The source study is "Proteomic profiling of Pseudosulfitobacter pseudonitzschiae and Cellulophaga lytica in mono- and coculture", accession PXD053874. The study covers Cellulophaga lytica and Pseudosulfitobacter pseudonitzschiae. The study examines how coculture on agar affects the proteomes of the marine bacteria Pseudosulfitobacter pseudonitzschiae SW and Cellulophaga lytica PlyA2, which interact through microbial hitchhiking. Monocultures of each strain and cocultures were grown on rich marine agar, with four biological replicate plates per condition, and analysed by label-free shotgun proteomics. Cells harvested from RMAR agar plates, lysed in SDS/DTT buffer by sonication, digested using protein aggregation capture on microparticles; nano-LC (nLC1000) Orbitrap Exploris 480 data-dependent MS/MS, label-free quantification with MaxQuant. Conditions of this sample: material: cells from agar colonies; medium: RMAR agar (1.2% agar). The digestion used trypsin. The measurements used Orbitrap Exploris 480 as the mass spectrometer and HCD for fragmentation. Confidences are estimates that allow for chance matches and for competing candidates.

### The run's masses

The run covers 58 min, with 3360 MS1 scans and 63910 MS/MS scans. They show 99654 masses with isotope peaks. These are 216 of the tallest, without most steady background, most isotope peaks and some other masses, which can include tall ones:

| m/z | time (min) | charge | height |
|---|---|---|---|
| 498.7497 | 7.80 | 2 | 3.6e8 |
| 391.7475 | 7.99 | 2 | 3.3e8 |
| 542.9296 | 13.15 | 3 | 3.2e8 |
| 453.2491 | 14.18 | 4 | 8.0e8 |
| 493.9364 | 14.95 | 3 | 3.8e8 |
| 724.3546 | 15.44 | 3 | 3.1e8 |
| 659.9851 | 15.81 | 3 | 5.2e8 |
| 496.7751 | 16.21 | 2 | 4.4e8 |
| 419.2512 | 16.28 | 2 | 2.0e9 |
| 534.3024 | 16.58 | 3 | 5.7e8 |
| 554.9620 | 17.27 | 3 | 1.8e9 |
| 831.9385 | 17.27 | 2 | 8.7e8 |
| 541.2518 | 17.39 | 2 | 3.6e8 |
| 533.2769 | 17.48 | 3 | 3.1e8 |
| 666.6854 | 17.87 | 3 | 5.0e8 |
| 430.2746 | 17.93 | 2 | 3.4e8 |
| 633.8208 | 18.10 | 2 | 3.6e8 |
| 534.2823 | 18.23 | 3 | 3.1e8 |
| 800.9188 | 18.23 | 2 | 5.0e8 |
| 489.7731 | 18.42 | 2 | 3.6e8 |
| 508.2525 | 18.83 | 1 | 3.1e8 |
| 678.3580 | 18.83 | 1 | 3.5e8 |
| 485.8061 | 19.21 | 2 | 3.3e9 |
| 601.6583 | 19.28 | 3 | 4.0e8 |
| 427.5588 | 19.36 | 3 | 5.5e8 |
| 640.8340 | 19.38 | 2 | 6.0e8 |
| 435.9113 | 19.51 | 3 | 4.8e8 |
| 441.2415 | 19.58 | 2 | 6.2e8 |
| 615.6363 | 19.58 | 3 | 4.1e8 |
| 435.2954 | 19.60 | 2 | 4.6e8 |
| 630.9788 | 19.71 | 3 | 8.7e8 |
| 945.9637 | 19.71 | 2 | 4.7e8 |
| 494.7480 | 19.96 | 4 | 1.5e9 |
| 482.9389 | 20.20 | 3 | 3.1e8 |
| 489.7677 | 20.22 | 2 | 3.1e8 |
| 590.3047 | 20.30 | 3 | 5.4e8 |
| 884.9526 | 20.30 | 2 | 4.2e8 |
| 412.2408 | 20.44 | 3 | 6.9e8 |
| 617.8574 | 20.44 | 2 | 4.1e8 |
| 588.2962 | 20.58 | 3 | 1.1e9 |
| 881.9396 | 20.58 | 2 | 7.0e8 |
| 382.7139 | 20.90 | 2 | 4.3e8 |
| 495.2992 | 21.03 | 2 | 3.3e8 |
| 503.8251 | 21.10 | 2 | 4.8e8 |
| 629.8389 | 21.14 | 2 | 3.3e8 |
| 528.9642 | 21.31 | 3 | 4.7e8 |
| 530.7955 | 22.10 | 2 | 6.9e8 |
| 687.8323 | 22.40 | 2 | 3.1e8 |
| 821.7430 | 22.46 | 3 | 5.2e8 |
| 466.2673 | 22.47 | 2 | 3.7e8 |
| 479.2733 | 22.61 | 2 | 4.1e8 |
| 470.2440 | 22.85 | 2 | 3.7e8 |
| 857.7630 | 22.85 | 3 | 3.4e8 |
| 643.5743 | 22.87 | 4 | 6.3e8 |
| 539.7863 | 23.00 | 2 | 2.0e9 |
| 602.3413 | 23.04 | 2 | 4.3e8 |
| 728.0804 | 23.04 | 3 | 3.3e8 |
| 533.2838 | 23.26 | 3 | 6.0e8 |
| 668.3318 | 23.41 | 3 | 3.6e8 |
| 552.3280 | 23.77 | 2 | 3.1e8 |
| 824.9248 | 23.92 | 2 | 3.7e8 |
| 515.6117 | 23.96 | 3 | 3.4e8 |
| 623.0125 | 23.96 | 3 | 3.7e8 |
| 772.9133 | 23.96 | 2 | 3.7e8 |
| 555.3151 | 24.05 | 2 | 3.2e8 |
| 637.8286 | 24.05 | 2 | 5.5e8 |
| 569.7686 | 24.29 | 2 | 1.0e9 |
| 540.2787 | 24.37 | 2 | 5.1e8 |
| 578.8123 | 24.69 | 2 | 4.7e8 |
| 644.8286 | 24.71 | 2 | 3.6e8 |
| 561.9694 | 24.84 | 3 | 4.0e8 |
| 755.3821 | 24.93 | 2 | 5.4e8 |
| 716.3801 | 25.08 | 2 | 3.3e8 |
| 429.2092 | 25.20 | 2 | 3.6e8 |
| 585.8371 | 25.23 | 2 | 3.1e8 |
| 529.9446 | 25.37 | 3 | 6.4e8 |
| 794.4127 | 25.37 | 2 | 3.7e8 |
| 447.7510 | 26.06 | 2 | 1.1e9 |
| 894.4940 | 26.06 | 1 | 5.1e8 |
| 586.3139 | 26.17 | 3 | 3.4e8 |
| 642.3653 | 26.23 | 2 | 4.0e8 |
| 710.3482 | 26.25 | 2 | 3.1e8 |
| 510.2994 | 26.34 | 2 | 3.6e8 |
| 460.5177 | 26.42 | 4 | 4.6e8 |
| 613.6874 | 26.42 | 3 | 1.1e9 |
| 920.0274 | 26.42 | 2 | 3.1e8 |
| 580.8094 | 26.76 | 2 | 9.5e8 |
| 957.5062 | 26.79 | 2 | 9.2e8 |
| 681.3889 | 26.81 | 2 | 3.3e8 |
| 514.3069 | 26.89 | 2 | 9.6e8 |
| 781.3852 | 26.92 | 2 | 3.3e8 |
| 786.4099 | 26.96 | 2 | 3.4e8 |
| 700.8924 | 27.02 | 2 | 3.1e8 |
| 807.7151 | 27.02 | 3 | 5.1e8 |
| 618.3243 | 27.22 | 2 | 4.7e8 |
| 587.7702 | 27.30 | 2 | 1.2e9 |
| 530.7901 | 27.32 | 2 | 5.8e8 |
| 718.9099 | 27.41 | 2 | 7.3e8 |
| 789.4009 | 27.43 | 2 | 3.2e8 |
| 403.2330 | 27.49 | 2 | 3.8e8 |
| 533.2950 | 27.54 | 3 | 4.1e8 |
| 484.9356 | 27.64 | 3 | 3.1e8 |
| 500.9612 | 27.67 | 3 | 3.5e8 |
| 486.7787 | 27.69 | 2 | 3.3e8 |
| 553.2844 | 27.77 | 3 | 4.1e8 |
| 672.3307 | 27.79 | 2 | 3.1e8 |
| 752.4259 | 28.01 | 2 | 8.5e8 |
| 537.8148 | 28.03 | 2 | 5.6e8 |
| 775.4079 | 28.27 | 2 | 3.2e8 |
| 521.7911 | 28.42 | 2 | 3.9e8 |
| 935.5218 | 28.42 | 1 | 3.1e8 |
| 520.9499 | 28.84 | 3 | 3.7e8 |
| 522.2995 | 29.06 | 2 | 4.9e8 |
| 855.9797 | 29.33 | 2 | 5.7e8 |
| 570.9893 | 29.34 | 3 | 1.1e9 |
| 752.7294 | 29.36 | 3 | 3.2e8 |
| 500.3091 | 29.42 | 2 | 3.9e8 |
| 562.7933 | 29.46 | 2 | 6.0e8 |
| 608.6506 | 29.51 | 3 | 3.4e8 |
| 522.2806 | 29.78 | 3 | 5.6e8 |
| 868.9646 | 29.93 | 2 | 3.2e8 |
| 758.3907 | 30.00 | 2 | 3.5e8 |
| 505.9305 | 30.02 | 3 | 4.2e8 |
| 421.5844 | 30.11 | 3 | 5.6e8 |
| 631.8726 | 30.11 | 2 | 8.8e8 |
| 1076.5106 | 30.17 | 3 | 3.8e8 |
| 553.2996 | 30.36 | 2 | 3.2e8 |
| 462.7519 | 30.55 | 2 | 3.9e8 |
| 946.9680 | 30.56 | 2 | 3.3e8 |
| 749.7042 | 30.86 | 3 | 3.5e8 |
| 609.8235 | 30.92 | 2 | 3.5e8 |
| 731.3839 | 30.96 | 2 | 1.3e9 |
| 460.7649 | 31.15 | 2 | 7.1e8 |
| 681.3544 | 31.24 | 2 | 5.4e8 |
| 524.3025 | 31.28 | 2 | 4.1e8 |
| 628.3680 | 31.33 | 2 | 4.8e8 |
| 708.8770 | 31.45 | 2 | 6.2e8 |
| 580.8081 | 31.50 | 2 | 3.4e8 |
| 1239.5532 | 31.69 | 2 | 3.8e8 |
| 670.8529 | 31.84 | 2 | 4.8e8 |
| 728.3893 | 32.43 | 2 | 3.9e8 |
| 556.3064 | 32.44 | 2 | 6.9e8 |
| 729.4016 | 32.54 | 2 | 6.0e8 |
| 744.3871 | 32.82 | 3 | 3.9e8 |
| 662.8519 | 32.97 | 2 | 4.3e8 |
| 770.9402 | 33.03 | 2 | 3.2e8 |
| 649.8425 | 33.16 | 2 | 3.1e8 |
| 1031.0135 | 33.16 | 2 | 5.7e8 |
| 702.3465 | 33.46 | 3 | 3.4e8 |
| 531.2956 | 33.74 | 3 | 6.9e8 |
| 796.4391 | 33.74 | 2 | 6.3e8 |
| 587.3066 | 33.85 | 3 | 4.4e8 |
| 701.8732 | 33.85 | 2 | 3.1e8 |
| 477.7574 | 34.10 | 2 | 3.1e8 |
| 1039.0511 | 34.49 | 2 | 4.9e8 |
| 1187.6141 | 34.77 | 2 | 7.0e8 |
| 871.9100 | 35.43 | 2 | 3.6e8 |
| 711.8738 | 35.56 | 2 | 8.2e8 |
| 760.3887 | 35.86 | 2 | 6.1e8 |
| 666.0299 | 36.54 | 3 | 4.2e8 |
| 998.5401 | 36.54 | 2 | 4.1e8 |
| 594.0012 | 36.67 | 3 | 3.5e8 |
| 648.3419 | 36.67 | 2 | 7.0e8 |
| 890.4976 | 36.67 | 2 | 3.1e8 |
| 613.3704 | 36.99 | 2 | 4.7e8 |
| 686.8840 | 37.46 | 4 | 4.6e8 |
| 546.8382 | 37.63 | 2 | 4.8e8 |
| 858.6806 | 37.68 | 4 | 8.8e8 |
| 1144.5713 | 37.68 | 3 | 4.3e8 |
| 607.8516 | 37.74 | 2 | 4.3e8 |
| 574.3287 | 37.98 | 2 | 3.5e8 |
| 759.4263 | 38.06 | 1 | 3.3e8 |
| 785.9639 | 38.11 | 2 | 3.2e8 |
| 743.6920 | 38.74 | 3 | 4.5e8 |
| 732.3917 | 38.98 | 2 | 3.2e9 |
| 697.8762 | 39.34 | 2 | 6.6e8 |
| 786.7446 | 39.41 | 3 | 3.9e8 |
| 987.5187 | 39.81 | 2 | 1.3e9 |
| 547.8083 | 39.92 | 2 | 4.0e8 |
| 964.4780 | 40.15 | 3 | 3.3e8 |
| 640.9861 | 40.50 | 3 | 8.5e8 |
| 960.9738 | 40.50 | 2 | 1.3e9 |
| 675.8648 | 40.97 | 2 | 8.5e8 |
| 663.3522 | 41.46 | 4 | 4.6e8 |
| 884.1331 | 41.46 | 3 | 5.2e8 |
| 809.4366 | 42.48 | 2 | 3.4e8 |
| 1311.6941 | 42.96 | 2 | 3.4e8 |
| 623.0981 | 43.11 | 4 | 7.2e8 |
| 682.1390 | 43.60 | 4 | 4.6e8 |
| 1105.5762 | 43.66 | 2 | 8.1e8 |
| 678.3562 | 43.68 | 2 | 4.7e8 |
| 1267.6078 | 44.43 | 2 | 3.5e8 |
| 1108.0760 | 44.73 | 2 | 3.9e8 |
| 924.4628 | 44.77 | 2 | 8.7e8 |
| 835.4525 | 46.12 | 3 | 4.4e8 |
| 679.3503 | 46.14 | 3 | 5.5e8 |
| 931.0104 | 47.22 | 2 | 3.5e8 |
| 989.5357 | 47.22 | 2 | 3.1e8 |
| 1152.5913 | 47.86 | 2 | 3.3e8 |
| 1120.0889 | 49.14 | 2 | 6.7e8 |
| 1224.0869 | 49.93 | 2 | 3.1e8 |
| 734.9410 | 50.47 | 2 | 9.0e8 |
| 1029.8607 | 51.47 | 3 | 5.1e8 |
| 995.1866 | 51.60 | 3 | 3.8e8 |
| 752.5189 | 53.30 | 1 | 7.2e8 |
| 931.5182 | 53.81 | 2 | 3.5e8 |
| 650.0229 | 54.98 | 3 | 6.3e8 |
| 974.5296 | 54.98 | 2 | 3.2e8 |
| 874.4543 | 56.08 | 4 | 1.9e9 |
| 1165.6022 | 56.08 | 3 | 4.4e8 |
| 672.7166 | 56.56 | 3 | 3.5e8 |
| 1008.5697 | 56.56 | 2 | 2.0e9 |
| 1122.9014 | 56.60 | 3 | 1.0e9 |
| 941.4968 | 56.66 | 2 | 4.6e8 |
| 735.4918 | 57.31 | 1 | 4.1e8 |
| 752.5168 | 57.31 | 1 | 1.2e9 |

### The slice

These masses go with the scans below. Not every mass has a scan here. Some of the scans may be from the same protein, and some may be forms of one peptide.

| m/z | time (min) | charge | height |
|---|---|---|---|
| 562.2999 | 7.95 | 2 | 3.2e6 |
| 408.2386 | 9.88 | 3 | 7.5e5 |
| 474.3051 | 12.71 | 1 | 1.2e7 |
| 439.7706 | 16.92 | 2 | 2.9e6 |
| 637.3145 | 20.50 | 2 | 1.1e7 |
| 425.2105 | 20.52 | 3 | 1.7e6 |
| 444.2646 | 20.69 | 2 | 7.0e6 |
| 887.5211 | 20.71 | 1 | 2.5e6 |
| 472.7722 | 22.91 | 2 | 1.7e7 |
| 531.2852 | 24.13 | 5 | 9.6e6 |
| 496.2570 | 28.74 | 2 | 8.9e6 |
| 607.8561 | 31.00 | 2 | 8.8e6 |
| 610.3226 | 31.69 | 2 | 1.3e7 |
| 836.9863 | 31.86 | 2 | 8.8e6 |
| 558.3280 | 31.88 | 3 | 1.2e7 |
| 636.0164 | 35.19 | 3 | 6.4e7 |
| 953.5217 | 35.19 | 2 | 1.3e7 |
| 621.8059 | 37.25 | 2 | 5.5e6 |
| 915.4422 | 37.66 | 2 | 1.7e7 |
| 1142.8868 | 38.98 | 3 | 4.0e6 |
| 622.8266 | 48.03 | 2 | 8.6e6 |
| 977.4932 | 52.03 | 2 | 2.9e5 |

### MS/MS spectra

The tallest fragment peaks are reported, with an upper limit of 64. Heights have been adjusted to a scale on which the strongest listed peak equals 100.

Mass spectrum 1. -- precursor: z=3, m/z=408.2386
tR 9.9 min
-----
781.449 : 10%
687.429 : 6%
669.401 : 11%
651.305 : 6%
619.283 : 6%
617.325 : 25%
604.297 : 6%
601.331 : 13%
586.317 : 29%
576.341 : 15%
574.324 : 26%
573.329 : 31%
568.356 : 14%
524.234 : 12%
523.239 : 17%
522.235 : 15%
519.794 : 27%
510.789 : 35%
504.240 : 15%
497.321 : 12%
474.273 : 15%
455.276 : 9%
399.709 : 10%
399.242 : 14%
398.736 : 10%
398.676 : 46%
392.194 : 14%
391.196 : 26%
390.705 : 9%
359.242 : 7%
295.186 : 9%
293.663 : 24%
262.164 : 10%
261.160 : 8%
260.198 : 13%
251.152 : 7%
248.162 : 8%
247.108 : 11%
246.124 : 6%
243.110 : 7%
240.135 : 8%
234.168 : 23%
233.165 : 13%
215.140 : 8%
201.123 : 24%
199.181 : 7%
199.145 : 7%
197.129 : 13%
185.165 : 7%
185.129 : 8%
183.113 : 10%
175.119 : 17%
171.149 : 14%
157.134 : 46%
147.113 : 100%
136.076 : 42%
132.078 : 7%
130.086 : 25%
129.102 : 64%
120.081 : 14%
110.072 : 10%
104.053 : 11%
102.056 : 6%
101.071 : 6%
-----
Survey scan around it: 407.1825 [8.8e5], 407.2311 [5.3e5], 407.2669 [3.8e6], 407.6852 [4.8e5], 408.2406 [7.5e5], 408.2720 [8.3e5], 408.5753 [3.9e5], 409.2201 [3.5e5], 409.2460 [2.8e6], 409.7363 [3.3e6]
Likeliest peptide: AIEKTKEYLK
Conf.: 0.85
Lower-ranked matches: something else [0.15]
Identified fragments:
ion	m/z
immonium E	102.056
y1-H2O+	129.102
y1-NH3+	130.086
immonium Y	136.076
y1+	147.113
a2+	157.134
b2+	185.129
y2+	260.198
y7++	455.276
y8-H2O++	510.789
y8++	519.794
y9++	576.341
y6+	781.449

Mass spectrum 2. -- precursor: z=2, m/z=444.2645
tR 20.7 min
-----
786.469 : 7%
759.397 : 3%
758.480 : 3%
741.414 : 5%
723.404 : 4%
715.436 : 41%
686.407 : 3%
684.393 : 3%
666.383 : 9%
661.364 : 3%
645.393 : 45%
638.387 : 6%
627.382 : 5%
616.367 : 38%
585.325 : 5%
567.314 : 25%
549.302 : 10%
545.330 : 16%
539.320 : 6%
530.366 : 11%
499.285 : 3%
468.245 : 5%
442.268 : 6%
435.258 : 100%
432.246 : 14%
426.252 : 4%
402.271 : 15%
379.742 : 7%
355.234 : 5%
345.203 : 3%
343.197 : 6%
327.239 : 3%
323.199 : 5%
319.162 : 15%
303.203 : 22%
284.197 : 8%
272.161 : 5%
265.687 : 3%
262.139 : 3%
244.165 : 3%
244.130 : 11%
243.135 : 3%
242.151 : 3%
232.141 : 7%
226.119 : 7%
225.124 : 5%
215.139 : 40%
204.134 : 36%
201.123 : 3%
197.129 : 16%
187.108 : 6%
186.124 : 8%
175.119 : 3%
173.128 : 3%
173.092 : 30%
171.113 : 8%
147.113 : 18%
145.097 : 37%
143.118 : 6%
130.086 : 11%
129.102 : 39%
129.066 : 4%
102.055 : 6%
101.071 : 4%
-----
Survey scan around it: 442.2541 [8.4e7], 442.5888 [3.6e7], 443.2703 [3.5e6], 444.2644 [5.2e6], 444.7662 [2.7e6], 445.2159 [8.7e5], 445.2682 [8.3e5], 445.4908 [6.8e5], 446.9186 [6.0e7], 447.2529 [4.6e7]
Likeliest peptide: TAVALIGDK
Conf.: 0.99
Lower-ranked matches: none
Identified fragments:
ion	m/z
y1-H2O+	129.102
y1-NH3+	130.086
AV-CO internal	143.118
a2+	145.097
y1+	147.113
AV internal	171.113
b2+	173.092
AVA internal	242.151
y2-H2O+	244.130
a3+	244.165
y2+	262.139
b3+	272.161
VAL internal	284.197
y3+	319.162
b4+	343.197
AVAL internal	355.234
y4+	432.246
p-H2O++	435.258
y5+	545.330
y6+	616.367
y7+	715.436
b8-H2O+	723.404
b8+	741.414
y8+	786.469

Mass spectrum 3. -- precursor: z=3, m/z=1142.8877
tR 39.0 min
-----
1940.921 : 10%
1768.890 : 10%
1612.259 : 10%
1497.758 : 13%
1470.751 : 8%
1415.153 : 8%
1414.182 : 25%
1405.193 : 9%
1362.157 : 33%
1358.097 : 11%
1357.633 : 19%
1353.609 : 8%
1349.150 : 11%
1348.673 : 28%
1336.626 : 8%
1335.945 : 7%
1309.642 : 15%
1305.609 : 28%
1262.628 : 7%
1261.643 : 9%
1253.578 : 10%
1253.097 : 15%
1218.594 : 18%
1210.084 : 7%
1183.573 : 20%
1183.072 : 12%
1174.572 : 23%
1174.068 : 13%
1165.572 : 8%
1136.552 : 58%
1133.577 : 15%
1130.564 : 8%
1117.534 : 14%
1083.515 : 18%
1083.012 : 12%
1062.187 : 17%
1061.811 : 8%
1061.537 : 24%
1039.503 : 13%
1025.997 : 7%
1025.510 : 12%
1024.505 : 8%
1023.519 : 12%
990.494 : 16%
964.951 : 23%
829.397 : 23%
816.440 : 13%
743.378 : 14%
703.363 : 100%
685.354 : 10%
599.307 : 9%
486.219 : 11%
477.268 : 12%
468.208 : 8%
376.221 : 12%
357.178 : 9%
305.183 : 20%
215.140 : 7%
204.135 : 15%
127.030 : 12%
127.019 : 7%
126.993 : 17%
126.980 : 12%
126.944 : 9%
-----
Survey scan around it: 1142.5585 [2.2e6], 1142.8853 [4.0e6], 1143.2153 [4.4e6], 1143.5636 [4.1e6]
Likeliest peptide: EIDQIISNAIREDVGDGDHSSLAC[+71.0371]IPETATGK isolated at M+1
Conf.: 0.90
Lower-ranked matches: none
Identified fragments:
ion	m/z
y2+	204.135
a2+	215.140
y3+	305.183
IDQ internal	357.178
y4+	376.221
b4-H2O+	468.208
y5+	477.268
b4+	486.219
b5+	599.307
y7-H2O+	685.354
y7+	703.363
y14++	743.378
y8+	816.440
y16++	829.397
y19++	964.951
y9+	990.494
b19++	1039.503
y10+	1061.537
b20++	1083.012
b20++ iso1	1083.515
b21-H2O++	1117.534
p-H2O+++	1136.552
b22-H2O++	1174.068
b22-NH3++	1174.572
b22++	1183.072
b22++ iso1	1183.573
b23-NH3++	1210.084
b23++	1218.594
y12+	1261.643
b24++	1305.609
y13+	1348.673
y26++	1357.633
b25++	1362.157
y27-H2O++	1405.193
y27++	1414.182
b13+	1497.758
b16+	1768.890
b18+	1940.921

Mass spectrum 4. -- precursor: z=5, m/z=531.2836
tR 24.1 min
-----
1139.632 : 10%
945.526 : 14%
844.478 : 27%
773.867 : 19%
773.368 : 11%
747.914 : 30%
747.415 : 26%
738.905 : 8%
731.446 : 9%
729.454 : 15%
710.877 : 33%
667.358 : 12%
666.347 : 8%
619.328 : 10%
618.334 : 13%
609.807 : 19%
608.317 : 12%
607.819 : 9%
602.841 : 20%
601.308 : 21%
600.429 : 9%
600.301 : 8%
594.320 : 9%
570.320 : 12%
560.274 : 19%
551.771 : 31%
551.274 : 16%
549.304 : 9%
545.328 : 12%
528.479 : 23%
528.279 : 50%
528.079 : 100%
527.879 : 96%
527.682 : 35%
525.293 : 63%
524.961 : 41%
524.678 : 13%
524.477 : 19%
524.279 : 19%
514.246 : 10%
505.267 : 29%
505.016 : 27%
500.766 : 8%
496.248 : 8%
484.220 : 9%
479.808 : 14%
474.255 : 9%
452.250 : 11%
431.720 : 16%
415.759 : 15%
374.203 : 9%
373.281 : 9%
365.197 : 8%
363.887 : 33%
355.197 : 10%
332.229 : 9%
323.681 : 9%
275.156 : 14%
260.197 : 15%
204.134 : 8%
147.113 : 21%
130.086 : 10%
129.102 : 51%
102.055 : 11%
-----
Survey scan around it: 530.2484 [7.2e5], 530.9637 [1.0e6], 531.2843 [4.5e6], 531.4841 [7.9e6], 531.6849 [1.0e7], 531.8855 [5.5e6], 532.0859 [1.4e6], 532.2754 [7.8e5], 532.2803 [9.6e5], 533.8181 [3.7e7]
Likeliest peptide: none found

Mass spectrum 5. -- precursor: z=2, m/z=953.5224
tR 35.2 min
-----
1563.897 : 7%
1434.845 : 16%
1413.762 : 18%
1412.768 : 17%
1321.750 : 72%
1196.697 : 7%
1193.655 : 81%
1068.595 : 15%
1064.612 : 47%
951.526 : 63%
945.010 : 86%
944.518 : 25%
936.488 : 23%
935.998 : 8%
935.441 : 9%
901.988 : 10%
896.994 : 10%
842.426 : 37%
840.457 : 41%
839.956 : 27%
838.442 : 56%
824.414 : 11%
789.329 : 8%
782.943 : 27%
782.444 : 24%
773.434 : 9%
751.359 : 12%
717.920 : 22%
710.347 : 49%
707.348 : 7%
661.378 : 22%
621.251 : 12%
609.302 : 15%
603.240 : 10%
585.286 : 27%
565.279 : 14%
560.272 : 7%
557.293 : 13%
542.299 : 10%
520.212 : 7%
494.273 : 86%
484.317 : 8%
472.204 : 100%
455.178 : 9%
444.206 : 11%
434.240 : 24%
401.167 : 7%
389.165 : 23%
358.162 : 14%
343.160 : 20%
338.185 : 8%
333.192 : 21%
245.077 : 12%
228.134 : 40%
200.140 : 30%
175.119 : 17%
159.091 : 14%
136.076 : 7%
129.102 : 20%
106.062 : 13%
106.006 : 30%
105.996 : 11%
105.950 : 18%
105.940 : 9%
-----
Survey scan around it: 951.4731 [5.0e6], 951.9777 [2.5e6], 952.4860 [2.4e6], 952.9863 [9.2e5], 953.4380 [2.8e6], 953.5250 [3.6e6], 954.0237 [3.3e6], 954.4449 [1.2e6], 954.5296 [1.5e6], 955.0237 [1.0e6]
Likeliest peptide: NLDEIKEILKTDGVYR
Conf.: 0.99
Lower-ranked matches: none
Identified fragments:
ion	m/z
immonium Y	136.076
y1+	175.119
a2+	200.140
b2+	228.134
DE internal	245.077
y2+	338.185
b3+	343.160
LDE internal	358.162
a4+	444.206
b4-NH3+	455.178
b4+	472.204
IKEI internal	484.317
y4+	494.273
a5+	557.293
b5+	585.286
y5+	609.302
y11++	661.378
y6+	710.347
y12++	717.920
y13-H2O++	773.434
y13++	782.444
y13++ iso1	782.943
b7-H2O+	824.414
y7+	838.442
y14++	839.956
y14++ iso1	840.457
b7+	842.426
p-H2O++	944.518
p-NH3++	945.010
y8+	951.526
y9+	1064.612
b9+	1068.595
y10+	1193.655
b10+	1196.697
y11+	1321.750
b12+	1412.768
b12+ iso1	1413.762
y12+	1434.845

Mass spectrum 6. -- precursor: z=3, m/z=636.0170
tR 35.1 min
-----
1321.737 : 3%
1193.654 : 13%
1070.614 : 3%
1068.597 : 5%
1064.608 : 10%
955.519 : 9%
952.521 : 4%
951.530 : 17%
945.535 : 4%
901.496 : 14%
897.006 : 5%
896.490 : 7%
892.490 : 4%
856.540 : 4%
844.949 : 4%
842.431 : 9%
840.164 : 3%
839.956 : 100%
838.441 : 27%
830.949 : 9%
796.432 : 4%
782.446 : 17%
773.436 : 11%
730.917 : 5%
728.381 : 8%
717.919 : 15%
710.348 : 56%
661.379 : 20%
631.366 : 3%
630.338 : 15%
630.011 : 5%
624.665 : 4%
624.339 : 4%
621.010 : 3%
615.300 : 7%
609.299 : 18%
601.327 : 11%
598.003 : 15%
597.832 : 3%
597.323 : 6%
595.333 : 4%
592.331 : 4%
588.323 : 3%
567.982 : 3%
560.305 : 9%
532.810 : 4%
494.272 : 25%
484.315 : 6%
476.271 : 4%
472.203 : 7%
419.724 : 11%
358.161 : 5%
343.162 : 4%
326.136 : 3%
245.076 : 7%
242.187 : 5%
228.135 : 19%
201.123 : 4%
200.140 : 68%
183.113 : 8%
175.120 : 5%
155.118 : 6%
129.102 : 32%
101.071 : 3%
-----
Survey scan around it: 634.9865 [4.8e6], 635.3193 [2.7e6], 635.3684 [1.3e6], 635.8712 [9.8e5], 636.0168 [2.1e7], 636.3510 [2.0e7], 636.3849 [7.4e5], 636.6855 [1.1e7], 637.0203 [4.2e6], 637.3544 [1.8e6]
The same neutral mass as scan 5, at another charge and at about the same time. Recurring here: that scan's y8+, y9+, y10+, y11+, y11++, y12++, y13++ and y14++.
Likeliest peptide: NLDEIKEILKTDGVYR
Conf.: 0.99
Lower-ranked matches: none
Identified fragments:
ion	m/z
y1+	175.120
a2+	200.140
b2+	228.135
IK internal	242.187
DE internal	245.076
b3-NH3+	326.136
b3+	343.162
LDE internal	358.161
y7++	419.724
b4+	472.203
y8++	476.271
IKEI internal	484.315
y4+	494.272
y9++	532.810
y14+++	560.305
y10-H2O++	588.323
y10++	597.323
y15+++	598.003
y5+	609.299
p-H2O+++	630.011
p-NH3+++	630.338
y11++	661.379
y6+	710.348
y12++	717.919
y13-H2O++	773.436
y13++	782.446
y14-H2O++	830.949
y7+	838.441
y14++	839.956
b7+	842.431
y15++	896.490
y8+	951.530
b8+	955.519
y9+	1064.608
b9+	1068.597
y10+	1193.654
y11+	1321.737

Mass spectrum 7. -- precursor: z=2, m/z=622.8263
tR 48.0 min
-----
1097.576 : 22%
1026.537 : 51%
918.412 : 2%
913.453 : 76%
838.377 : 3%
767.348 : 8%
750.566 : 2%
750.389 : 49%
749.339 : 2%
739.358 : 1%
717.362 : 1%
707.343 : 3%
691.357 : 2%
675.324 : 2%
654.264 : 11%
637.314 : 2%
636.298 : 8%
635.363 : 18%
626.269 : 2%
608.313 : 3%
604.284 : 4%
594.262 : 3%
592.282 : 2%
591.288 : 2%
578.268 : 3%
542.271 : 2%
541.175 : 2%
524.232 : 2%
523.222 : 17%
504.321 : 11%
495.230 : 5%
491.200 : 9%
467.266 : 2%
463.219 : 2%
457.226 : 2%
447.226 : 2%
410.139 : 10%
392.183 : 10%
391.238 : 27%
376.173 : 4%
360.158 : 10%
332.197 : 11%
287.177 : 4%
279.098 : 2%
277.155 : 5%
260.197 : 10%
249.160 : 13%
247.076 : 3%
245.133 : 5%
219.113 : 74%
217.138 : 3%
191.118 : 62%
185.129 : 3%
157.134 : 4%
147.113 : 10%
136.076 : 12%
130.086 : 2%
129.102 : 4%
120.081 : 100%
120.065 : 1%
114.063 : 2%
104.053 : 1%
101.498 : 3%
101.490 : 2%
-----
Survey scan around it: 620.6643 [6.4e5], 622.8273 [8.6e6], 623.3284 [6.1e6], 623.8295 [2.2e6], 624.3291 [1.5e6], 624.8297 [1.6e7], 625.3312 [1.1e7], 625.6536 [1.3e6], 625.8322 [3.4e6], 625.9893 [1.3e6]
Likeliest peptide: FALYDMIMLK
Conf.: 0.99
Lower-ranked matches: none
Identified fragments:
ion	m/z
immonium M	104.053
immonium F	120.081
y1-H2O+	129.102
y1-NH3+	130.086
immonium Y	136.076
y1+	147.113
AL-CO internal	157.134
AL internal	185.129
a2+	191.118
MI-CO internal	217.138
b2+	219.113
MI internal	245.133
DM internal	247.076
LY-CO internal	249.160
y2+	260.197
LY internal	277.155
YD internal	279.098
b3+	332.197
DMI internal	360.158
MIM internal	376.173
y3+	391.238
LYD internal	392.183
YDM internal	410.139
y7++	457.226
ALYD internal	463.219
DMIM internal	491.200
y4+	504.321
LYDM internal	523.222
b5-H2O+	592.282
y5+	635.363
y6+	750.389
y7+	913.453
y8+	1026.537
y9+	1097.576

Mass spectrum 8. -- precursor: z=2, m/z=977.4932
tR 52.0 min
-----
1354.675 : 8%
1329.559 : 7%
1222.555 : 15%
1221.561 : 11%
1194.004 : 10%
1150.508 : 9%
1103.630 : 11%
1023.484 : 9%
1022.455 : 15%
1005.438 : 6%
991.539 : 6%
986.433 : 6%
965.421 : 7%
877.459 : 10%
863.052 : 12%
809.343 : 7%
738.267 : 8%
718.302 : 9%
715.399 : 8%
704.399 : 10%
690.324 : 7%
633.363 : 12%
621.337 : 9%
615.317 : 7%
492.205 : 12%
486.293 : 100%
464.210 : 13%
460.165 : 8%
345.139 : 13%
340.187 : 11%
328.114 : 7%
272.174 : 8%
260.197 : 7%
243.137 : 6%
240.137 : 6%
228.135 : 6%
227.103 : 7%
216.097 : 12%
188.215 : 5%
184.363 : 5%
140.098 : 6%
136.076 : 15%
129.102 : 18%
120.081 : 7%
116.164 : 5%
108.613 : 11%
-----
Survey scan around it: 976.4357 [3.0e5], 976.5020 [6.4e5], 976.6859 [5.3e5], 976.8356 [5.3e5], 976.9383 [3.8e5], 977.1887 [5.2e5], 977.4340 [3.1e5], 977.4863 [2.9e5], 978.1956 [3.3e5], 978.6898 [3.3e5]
Likeliest peptide: NTEDYDILLYVANWPK
Conf.: 0.75
Lower-ranked matches: something else [0.25]
Identified fragments:
ion	m/z
y1-H2O+	129.102
immonium Y	136.076
b2+	216.097
b3-NH3+	328.114
b3+	345.139
b4+	460.165
y5+	615.317
b6+	738.267
y7+	877.459
y9+	1103.630
b10-H2O+	1222.555

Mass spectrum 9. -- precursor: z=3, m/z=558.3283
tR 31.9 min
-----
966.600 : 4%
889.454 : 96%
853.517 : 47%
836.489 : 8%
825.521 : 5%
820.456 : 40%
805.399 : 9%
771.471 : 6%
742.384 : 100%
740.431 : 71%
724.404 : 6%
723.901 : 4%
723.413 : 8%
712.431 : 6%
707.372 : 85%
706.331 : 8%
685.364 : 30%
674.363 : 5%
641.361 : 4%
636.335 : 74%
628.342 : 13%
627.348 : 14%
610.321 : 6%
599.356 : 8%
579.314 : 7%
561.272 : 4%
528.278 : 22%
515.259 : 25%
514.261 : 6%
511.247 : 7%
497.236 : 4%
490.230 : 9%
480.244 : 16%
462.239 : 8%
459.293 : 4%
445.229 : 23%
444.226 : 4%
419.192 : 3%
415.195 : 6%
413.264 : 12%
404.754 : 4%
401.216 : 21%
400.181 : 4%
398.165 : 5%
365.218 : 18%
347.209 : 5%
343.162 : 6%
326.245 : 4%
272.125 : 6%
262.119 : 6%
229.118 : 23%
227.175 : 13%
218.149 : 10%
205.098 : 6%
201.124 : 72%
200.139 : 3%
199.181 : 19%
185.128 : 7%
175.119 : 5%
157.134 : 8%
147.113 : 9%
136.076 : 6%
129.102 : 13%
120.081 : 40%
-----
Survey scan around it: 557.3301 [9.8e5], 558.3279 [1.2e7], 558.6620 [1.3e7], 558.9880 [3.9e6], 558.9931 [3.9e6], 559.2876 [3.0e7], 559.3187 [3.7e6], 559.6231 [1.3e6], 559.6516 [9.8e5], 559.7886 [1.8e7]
Likeliest peptide: LLVKDNGIIAGVDFAK
Conf.: 0.99
Lower-ranked matches: none
Identified fragments:
ion	m/z
immonium F	120.081
y1-H2O+	129.102
y1+	147.113
IA-CO internal	157.134
IA internal	185.128
a2+	199.181
y2-H2O+	200.139
y2-NH3+	201.124
y2+	218.149
b2+	227.175
GVD internal	272.125
b3+	326.245
AGVD internal	343.162
y3-H2O+	347.209
y3+	365.218
DNGI internal	400.181
KDNG internal	415.195
GVDF internal	419.192
y4-H2O+	462.239
y4+	480.244
y5+	579.314
y12++	610.321
y6+	636.335
y13++	674.363
y7+	707.372
a7+	712.431
y14++	723.901
y14++ iso1	724.404
b7+	740.431
y8+	820.456
a8+	825.521
b8-NH3+	836.489
b8+	853.517
b9+	966.600
Looks chimeric with: DIFGGLNPER [z=2] - y1+ 175.119, b2+ 229.118, y3+ 401.216, b5+ 490.230, y4+ 515.259, y5+ 628.342, y6+ 685.364, y7+ 742.384, y8+ 889.454

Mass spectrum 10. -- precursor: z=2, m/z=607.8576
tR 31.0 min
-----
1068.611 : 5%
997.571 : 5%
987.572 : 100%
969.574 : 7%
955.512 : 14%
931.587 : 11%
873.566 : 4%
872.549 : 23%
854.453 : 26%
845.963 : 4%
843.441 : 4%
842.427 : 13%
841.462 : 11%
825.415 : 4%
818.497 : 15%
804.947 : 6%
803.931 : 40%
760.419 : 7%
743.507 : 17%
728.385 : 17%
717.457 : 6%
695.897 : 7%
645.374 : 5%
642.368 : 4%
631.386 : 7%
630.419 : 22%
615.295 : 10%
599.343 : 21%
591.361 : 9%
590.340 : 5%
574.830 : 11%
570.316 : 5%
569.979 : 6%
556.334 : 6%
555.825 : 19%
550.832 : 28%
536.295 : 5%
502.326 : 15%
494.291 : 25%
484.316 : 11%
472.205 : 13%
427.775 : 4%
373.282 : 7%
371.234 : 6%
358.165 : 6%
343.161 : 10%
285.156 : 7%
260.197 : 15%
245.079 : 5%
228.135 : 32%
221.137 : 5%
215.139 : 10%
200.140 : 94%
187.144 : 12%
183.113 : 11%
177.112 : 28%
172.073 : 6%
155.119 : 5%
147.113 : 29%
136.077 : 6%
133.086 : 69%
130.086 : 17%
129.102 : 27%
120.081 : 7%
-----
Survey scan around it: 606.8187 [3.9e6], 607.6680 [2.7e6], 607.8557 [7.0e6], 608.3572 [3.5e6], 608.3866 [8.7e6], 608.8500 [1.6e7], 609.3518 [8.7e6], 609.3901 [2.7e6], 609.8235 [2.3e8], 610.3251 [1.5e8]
Compared with scan 6, the neutral mass is about 691.33 Da lighter. Recurring here: that scan's b2+, b3+, b4+, b7+ and b8+. Shifted by that mass: that scan's y7+ to 147.113 (y1+ here), y8+ to 260.197 (y2+ here), y9+ to 373.282 (y3+ here), y10+ to 502.326 (y4+ here), y11+ to 630.419 (y5+ here).
Likeliest peptide: NLDEIKEILK
Conf.: 0.99
Lower-ranked matches: none
Identified fragments:
ion	m/z
y1-H2O+	129.102
y1-NH3+	130.086
y1+	147.113
a2+	200.140
b2+	228.135
DE internal	245.079
y2+	260.197
b3+	343.161
LDE internal	358.165
y3+	373.282
y7-H2O++	427.775
b4+	472.205
y4-H2O+	484.316
y8++	494.291
y4+	502.326
y9++	550.832
p-NH3++	599.343
y5+	630.419
y6+	743.507
b7+	842.427
y7+	872.549
b8+	955.512
y8+	987.572

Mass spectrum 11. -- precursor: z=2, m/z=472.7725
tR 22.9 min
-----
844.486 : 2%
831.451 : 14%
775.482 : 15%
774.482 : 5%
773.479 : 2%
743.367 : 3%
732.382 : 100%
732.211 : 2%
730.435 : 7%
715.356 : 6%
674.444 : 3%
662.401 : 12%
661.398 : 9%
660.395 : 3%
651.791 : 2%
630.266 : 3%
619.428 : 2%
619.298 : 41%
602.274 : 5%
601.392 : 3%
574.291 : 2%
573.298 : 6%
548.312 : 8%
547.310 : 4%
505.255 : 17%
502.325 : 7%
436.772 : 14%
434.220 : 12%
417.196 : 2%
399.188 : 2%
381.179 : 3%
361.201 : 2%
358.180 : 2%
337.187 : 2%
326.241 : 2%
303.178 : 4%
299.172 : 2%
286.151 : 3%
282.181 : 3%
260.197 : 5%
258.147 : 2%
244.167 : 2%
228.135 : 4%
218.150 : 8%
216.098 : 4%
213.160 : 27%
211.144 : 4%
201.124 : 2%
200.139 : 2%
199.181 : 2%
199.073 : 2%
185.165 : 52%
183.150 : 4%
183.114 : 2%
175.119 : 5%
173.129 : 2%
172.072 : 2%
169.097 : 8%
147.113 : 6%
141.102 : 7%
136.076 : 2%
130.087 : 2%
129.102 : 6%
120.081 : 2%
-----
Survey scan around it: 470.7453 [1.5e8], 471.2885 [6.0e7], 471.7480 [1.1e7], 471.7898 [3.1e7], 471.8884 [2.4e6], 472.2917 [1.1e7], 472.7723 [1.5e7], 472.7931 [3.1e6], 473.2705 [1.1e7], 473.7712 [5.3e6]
Likeliest peptide: LVLNAMQR
Conf.: 0.99
Lower-ranked matches: none
Identified fragments:
ion	m/z
y1+	175.119
a2+	185.165
LN-CO internal	200.139
b2+	213.160
LN internal	228.135
y2-NH3+	286.151
LNA internal	299.172
y2+	303.178
b3+	326.241
y6-NH3++	358.180
y3-NH3+	417.196
y3+	434.220
y4+	505.255
y5-NH3+	602.274
y5+	619.298
y6-NH3+	715.356
y6+	732.382
y7+	831.451
Looks chimeric with: APLIITDAK [z=2] - y1+ 147.113, b2+ 169.097, y2+ 218.150, b3+ 282.181, y5+ 547.310, y6+ 660.395, y7+ 773.479

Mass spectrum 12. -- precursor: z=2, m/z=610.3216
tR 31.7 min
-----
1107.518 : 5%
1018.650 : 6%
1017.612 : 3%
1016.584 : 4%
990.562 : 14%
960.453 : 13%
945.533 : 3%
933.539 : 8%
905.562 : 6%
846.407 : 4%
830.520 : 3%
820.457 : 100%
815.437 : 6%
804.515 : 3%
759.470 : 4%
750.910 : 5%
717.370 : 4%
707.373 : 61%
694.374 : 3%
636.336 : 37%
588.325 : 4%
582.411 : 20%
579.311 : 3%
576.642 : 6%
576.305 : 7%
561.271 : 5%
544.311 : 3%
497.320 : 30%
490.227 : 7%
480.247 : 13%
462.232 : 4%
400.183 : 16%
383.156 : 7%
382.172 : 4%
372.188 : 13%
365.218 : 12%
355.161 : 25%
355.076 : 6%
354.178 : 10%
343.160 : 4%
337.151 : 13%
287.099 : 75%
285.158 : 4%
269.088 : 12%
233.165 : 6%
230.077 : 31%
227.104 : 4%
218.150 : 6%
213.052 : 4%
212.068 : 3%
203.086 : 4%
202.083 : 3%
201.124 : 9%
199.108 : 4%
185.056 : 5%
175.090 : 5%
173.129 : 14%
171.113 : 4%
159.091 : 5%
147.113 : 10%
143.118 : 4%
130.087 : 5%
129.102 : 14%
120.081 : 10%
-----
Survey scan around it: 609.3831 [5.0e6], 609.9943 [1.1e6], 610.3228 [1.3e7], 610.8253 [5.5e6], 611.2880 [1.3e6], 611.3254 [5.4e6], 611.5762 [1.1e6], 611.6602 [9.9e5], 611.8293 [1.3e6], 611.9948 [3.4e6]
Relative to scan 9, this peptide measures about 453.33 Da lighter. The peaks in common include scan 9's y1+, y2+, y3+, y4+, y5+, y6+, y7+ and y8+. Moved by the same mass: that scan's b7+ to 287.099 (b3+ here), b8+ to 400.183 (b4+ here).
Likeliest peptide: DNGIIAGVDFAK
Conf.: 0.99
Lower-ranked matches: none
Identified fragments:
ion	m/z
immonium F	120.081
y1-H2O+	129.102
y1-NH3+	130.087
GI-CO internal	143.118
y1+	147.113
GI internal	171.113
y2-NH3+	201.124
a2+	202.083
b2-H2O+	212.068
b2-NH3+	213.052
y2+	218.150
b2+	230.077
b3-H2O+	269.088
NGI internal	285.158
b3+	287.099
AGVD internal	343.160
y3+	365.218
a4+	372.188
b4-H2O+	382.172
b4-NH3+	383.156
b4+	400.183
y4-H2O+	462.232
y4+	480.247
y5+	579.311
y6+	636.336
y7+	707.373
y8+	820.457
y9+	933.539
y10+	990.562

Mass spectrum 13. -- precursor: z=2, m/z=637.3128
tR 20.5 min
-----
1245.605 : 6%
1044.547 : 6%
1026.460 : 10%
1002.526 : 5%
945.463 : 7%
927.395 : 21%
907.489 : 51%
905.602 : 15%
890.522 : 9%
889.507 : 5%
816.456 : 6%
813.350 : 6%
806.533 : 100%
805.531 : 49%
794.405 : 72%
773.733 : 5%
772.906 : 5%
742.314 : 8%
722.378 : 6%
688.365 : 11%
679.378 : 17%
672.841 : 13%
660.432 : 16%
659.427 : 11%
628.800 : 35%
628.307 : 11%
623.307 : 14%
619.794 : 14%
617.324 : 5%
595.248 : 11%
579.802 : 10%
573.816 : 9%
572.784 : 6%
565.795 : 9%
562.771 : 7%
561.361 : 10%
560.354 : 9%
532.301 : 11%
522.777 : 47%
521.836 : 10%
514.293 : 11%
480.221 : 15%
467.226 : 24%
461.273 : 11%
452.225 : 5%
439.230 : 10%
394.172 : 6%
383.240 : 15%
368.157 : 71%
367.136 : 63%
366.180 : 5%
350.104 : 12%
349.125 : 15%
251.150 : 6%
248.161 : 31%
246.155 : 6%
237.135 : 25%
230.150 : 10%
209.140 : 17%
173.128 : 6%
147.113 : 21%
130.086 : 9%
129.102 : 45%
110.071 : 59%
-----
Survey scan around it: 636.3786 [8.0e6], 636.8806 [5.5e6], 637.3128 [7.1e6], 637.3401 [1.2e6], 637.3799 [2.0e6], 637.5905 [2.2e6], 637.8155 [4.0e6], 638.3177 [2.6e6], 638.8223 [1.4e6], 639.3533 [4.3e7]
Likeliest peptide: DNHIDFAGGVTK
Conf.: 0.99
Lower-ranked matches: none
Identified fragments:
ion	m/z
immonium H	110.071
y1-H2O+	129.102
y1-NH3+	130.086
y1+	147.113
y2-H2O+	230.150
y2+	248.161
HI internal	251.150
b3-H2O+	349.125
HID internal	366.180
b3+	367.136
a4+	452.225
y5+	461.273
b4+	480.221
y10++	522.777
y11++	579.802
b5+	595.248
p-H2O++	628.307
p-NH3++	628.800
y7+	679.378
b6+	742.314
y8+	794.405
b7+	813.350
y9+	907.489
b9+	927.395
b10+	1026.460
y10+	1044.547
Looks chimeric with: TEHVPVLIHVK [z=2] - b3+ 368.157, y3+ 383.240, b4+ 467.226, y7+ 805.531

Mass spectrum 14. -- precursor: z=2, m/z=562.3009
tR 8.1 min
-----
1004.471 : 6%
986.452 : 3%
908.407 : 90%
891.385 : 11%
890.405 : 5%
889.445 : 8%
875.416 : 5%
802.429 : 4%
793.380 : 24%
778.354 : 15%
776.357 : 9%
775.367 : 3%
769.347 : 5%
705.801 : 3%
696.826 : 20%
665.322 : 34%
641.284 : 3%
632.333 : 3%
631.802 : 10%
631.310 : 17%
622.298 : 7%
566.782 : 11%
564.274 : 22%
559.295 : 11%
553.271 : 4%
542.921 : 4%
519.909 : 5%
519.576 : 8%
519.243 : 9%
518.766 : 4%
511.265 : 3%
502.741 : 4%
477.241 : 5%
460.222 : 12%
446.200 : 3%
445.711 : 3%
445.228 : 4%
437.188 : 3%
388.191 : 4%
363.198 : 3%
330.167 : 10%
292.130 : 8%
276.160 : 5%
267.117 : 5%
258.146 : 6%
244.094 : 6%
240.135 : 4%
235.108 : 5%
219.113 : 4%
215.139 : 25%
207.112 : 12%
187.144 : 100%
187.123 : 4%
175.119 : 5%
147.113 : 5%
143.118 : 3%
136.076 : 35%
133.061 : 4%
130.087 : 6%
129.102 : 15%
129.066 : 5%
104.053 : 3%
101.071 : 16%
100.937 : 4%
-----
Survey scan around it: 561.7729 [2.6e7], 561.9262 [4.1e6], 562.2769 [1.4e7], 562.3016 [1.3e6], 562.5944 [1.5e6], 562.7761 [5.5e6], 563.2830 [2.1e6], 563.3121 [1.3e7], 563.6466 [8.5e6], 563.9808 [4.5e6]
Likeliest peptide: no confident match

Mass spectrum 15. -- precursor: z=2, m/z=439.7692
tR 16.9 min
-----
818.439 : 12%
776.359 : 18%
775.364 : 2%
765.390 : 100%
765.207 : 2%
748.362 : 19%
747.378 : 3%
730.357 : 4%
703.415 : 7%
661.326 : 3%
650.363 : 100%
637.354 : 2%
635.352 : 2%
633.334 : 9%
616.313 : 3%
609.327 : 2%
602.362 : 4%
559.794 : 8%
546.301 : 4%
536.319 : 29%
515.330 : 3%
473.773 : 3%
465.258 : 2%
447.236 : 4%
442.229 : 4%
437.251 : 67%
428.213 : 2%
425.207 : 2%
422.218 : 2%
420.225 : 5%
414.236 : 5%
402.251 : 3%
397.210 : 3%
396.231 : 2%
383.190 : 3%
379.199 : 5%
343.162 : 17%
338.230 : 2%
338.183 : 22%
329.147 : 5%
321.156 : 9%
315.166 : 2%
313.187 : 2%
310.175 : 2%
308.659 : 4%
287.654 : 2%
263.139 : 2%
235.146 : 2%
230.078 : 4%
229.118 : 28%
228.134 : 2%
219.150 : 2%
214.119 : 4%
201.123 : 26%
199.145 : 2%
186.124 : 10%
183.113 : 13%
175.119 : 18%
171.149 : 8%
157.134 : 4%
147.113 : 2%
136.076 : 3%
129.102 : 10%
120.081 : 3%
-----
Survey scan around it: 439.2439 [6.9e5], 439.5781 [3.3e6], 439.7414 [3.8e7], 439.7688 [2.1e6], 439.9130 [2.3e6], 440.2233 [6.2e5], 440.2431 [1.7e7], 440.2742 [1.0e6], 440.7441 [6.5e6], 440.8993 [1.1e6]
Likeliest peptide: unknown
Part of the spectrum fits: LDNVVYR [z=2] - y1+ 175.119, b2+ 229.118, y2+ 338.183, b3+ 343.162, y3+ 437.251, b4+ 442.229, y4+ 536.319, y5+ 650.363, y6+ 765.390

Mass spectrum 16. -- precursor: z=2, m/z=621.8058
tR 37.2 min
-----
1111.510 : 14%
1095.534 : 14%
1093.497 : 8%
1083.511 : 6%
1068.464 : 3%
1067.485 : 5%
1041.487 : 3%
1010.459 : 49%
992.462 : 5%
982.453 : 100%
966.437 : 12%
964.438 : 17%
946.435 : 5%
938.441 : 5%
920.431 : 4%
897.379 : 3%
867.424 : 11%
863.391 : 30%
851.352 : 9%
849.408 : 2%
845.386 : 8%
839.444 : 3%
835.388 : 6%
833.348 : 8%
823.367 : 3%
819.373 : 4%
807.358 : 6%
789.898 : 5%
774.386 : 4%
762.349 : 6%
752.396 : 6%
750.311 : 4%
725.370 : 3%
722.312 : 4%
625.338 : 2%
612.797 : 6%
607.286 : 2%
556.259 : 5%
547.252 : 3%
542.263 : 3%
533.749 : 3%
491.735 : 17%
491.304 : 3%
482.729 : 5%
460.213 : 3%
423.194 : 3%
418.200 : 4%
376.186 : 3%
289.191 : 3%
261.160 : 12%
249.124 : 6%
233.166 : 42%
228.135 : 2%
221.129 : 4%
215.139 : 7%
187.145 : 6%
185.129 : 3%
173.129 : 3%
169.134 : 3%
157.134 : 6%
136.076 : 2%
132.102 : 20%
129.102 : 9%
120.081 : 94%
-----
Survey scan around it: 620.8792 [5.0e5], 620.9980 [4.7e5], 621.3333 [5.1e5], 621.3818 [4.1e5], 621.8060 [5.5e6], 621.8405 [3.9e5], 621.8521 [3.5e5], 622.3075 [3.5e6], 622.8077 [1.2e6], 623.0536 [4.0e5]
Likeliest peptide: FLDDRDTFTL
Conf.: 0.99
Lower-ranked matches: none
Identified fragments:
ion	m/z
immonium F	120.081
y1+	132.102
y2-H2O+	215.139
TF-CO internal	221.129
a2+	233.166
TF internal	249.124
b2+	261.160
b3+	376.186
b7-H2O++	423.194
y8-H2O++	482.729
y8++	491.735
b9-H2O++	547.252
b9++	556.259
p-H2O++	612.797
y6+	752.396
b6+	762.349
b7-H2O+	845.386
y7-H2O+	849.408
b7+	863.391
y7+	867.424
y8-H2O+	964.438
y8+	982.453
b8-H2O+	992.462
b8+	1010.459
a9+	1083.511
b9-H2O+	1093.497
y9+	1095.534
b9+	1111.510

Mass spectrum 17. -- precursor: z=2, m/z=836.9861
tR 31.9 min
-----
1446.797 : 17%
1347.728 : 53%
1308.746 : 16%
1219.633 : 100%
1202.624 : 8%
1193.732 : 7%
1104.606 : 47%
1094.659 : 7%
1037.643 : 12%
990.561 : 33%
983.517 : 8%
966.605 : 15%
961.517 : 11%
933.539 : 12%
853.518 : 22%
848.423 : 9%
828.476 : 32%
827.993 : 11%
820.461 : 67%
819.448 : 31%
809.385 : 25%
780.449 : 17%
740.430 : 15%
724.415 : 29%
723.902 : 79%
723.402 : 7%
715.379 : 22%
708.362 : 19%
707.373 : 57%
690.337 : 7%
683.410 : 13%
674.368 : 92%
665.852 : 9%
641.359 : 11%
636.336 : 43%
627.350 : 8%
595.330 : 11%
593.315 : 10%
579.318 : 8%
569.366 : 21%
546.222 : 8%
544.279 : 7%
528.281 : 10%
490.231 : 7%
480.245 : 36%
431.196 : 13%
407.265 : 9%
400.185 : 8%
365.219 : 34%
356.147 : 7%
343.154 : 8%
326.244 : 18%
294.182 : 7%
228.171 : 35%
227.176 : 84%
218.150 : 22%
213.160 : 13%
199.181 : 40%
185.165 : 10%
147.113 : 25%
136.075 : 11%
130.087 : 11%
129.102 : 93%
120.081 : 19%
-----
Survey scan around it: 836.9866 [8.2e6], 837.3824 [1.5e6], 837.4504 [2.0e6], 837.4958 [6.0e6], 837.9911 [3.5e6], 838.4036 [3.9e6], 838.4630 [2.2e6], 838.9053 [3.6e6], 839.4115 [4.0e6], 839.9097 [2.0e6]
Same neutral mass as scan 9, in a different charge state and at about the same time. Shared peaks include scan 9's y3+, y4+, y5+, y6+, y7+, y8+, y13++ and y14++.
Likeliest peptide: LLVKDNGIIAGVDFAK
Conf.: 0.99
Lower-ranked matches: none
Identified fragments:
ion	m/z
immonium F	120.081
y1-H2O+	129.102
y1-NH3+	130.087
y1+	147.113
LV-CO internal	185.165
a2+	199.181
LV internal	213.160
y2+	218.150
b2+	227.176
VK internal	228.171
b3+	326.244
y3+	365.219
DNGI internal	400.185
y4+	480.245
b5+	569.366
y5+	579.318
y6+	636.336
y13-NH3++	665.852
y13++	674.368
b6+	683.410
y7+	707.373
b7-NH3+	723.402
y14++	723.902
b7+	740.430
y15++	780.449
y8+	820.461
p-NH3++	828.476
b8+	853.518
y9+	933.539
b9+	966.605
y10+	990.561
b10+	1037.643
b11+	1094.659
y11+	1104.606
b12+	1193.732
y12+	1219.633
b13+	1308.746
y13+	1347.728
y14+	1446.797

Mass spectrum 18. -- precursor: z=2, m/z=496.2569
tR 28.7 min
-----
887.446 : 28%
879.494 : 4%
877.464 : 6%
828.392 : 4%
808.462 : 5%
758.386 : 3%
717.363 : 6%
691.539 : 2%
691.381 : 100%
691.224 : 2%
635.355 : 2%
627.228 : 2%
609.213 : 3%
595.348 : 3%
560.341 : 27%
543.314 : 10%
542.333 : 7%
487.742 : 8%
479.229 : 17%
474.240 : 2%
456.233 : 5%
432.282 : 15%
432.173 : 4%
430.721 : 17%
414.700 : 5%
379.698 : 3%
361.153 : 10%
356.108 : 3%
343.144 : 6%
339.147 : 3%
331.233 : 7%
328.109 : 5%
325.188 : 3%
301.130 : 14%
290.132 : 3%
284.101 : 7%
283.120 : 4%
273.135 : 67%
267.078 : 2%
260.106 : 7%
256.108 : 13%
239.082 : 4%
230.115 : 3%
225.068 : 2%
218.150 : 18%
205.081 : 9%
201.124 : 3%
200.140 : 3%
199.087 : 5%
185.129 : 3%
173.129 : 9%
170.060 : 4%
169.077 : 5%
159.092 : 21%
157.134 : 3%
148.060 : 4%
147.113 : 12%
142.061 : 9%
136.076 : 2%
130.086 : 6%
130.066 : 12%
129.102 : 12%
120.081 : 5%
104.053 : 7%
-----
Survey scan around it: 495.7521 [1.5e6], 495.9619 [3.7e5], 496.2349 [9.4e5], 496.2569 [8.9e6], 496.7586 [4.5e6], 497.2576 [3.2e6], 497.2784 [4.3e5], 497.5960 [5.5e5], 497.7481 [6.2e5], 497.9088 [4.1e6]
Likeliest peptide: NWMQTIAK
Conf.: 0.99
Lower-ranked matches: none
Identified fragments:
ion	m/z
immonium M	104.053
y1-H2O+	129.102
y1-NH3+	130.086
y1+	147.113
IA-CO internal	157.134
immonium W	159.092
IA internal	185.129
y2-H2O+	200.140
y2-NH3+	201.124
y2+	218.150
QT internal	230.115
MQ internal	260.106
a2+	273.135
b2-H2O+	283.120
b2-NH3+	284.101
b2+	301.130
y3+	331.233
MQT-H2O internal	343.144
MQT internal	361.153
y7-NH3++	430.721
b3+	432.173
y4+	432.282
MQTI internal	474.240
p-NH3++	487.742
y5-H2O+	542.333
y5-NH3+	543.314
y5+	560.341
y6+	691.381
y7+	877.464

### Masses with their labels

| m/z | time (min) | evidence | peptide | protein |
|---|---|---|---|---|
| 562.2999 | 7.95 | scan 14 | no label | - |
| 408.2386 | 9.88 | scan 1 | AIEKTKEYLK | Probable nicotinate-nucleotide pyrophosphorylase [carboxylating] (F0RHP2) |
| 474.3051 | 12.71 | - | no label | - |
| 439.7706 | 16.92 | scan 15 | no label | - |
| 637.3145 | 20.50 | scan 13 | DNHIDFAGGVTK | Probable nicotinate-nucleotide pyrophosphorylase [carboxylating] (F0RHP2) |
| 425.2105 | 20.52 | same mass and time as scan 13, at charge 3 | DNHIDFAGGVTK | Probable nicotinate-nucleotide pyrophosphorylase [carboxylating] (F0RHP2) |
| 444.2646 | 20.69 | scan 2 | TAVALIGDK | Probable nicotinate-nucleotide pyrophosphorylase [carboxylating] (F0RHP2) |
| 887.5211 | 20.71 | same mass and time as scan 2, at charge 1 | TAVALIGDK | Probable nicotinate-nucleotide pyrophosphorylase [carboxylating] (F0RHP2) |
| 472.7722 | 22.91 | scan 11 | LVLNAMQR | Probable nicotinate-nucleotide pyrophosphorylase [carboxylating] (F0RHP2) |
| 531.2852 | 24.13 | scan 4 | no label | - |
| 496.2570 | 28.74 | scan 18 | NWMQTIAK | Omega-amidase YafV (F0REW6) |
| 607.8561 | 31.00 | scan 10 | NLDEIKEILK | Probable nicotinate-nucleotide pyrophosphorylase [carboxylating] (F0RHP2) |
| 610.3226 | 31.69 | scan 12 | DNGIIAGVDFAK | Probable nicotinate-nucleotide pyrophosphorylase [carboxylating] (F0RHP2) |
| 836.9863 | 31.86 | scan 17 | LLVKDNGIIAGVDFAK | Probable nicotinate-nucleotide pyrophosphorylase [carboxylating] (F0RHP2) |
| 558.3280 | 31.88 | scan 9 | LLVKDNGIIAGVDFAK | Probable nicotinate-nucleotide pyrophosphorylase [carboxylating] (F0RHP2) |
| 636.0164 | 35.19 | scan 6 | NLDEIKEILKTDGVYR | Probable nicotinate-nucleotide pyrophosphorylase [carboxylating] (F0RHP2) |
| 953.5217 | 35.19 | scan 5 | NLDEIKEILKTDGVYR | Probable nicotinate-nucleotide pyrophosphorylase [carboxylating] (F0RHP2) |
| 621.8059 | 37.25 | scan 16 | FLDDRDTFTL | Omega-amidase YafV (F0REW6) |
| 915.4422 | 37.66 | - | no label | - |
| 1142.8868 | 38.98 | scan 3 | EIDQIISNAIREDVGDGDHSSLAC[+71.0371]IPETATGK isolated at M+1 | Probable nicotinate-nucleotide pyrophosphorylase [carboxylating] (F0RHP2) |
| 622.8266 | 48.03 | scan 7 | FALYDMIMLK | Probable nicotinate-nucleotide pyrophosphorylase [carboxylating] (F0RHP2) |
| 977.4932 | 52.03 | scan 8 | NTEDYDILLYVANWPK (uncertain) | Omega-amidase YafV (F0REW6), if the peptide is right |

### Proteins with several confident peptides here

- Scans 1, 2, 3, 5, 6, 7, 9, 10, 11, 12, 13 and 17: 10 peptides of Probable nicotinate-nucleotide pyrophosphorylase [carboxylating] (Celly_0316, F0RHP2). These scans cover residues 10-41, 44-59, 103-110, 160-191, 205-220 and 233-241 of its 285 residues.
- Scans 16 and 18: 2 peptides of Omega-amidase YafV (Celly_1092, F0REW6). These scans cover residues 69-76 and 249-258 of its 258 residues. Scan 8 may belong here too.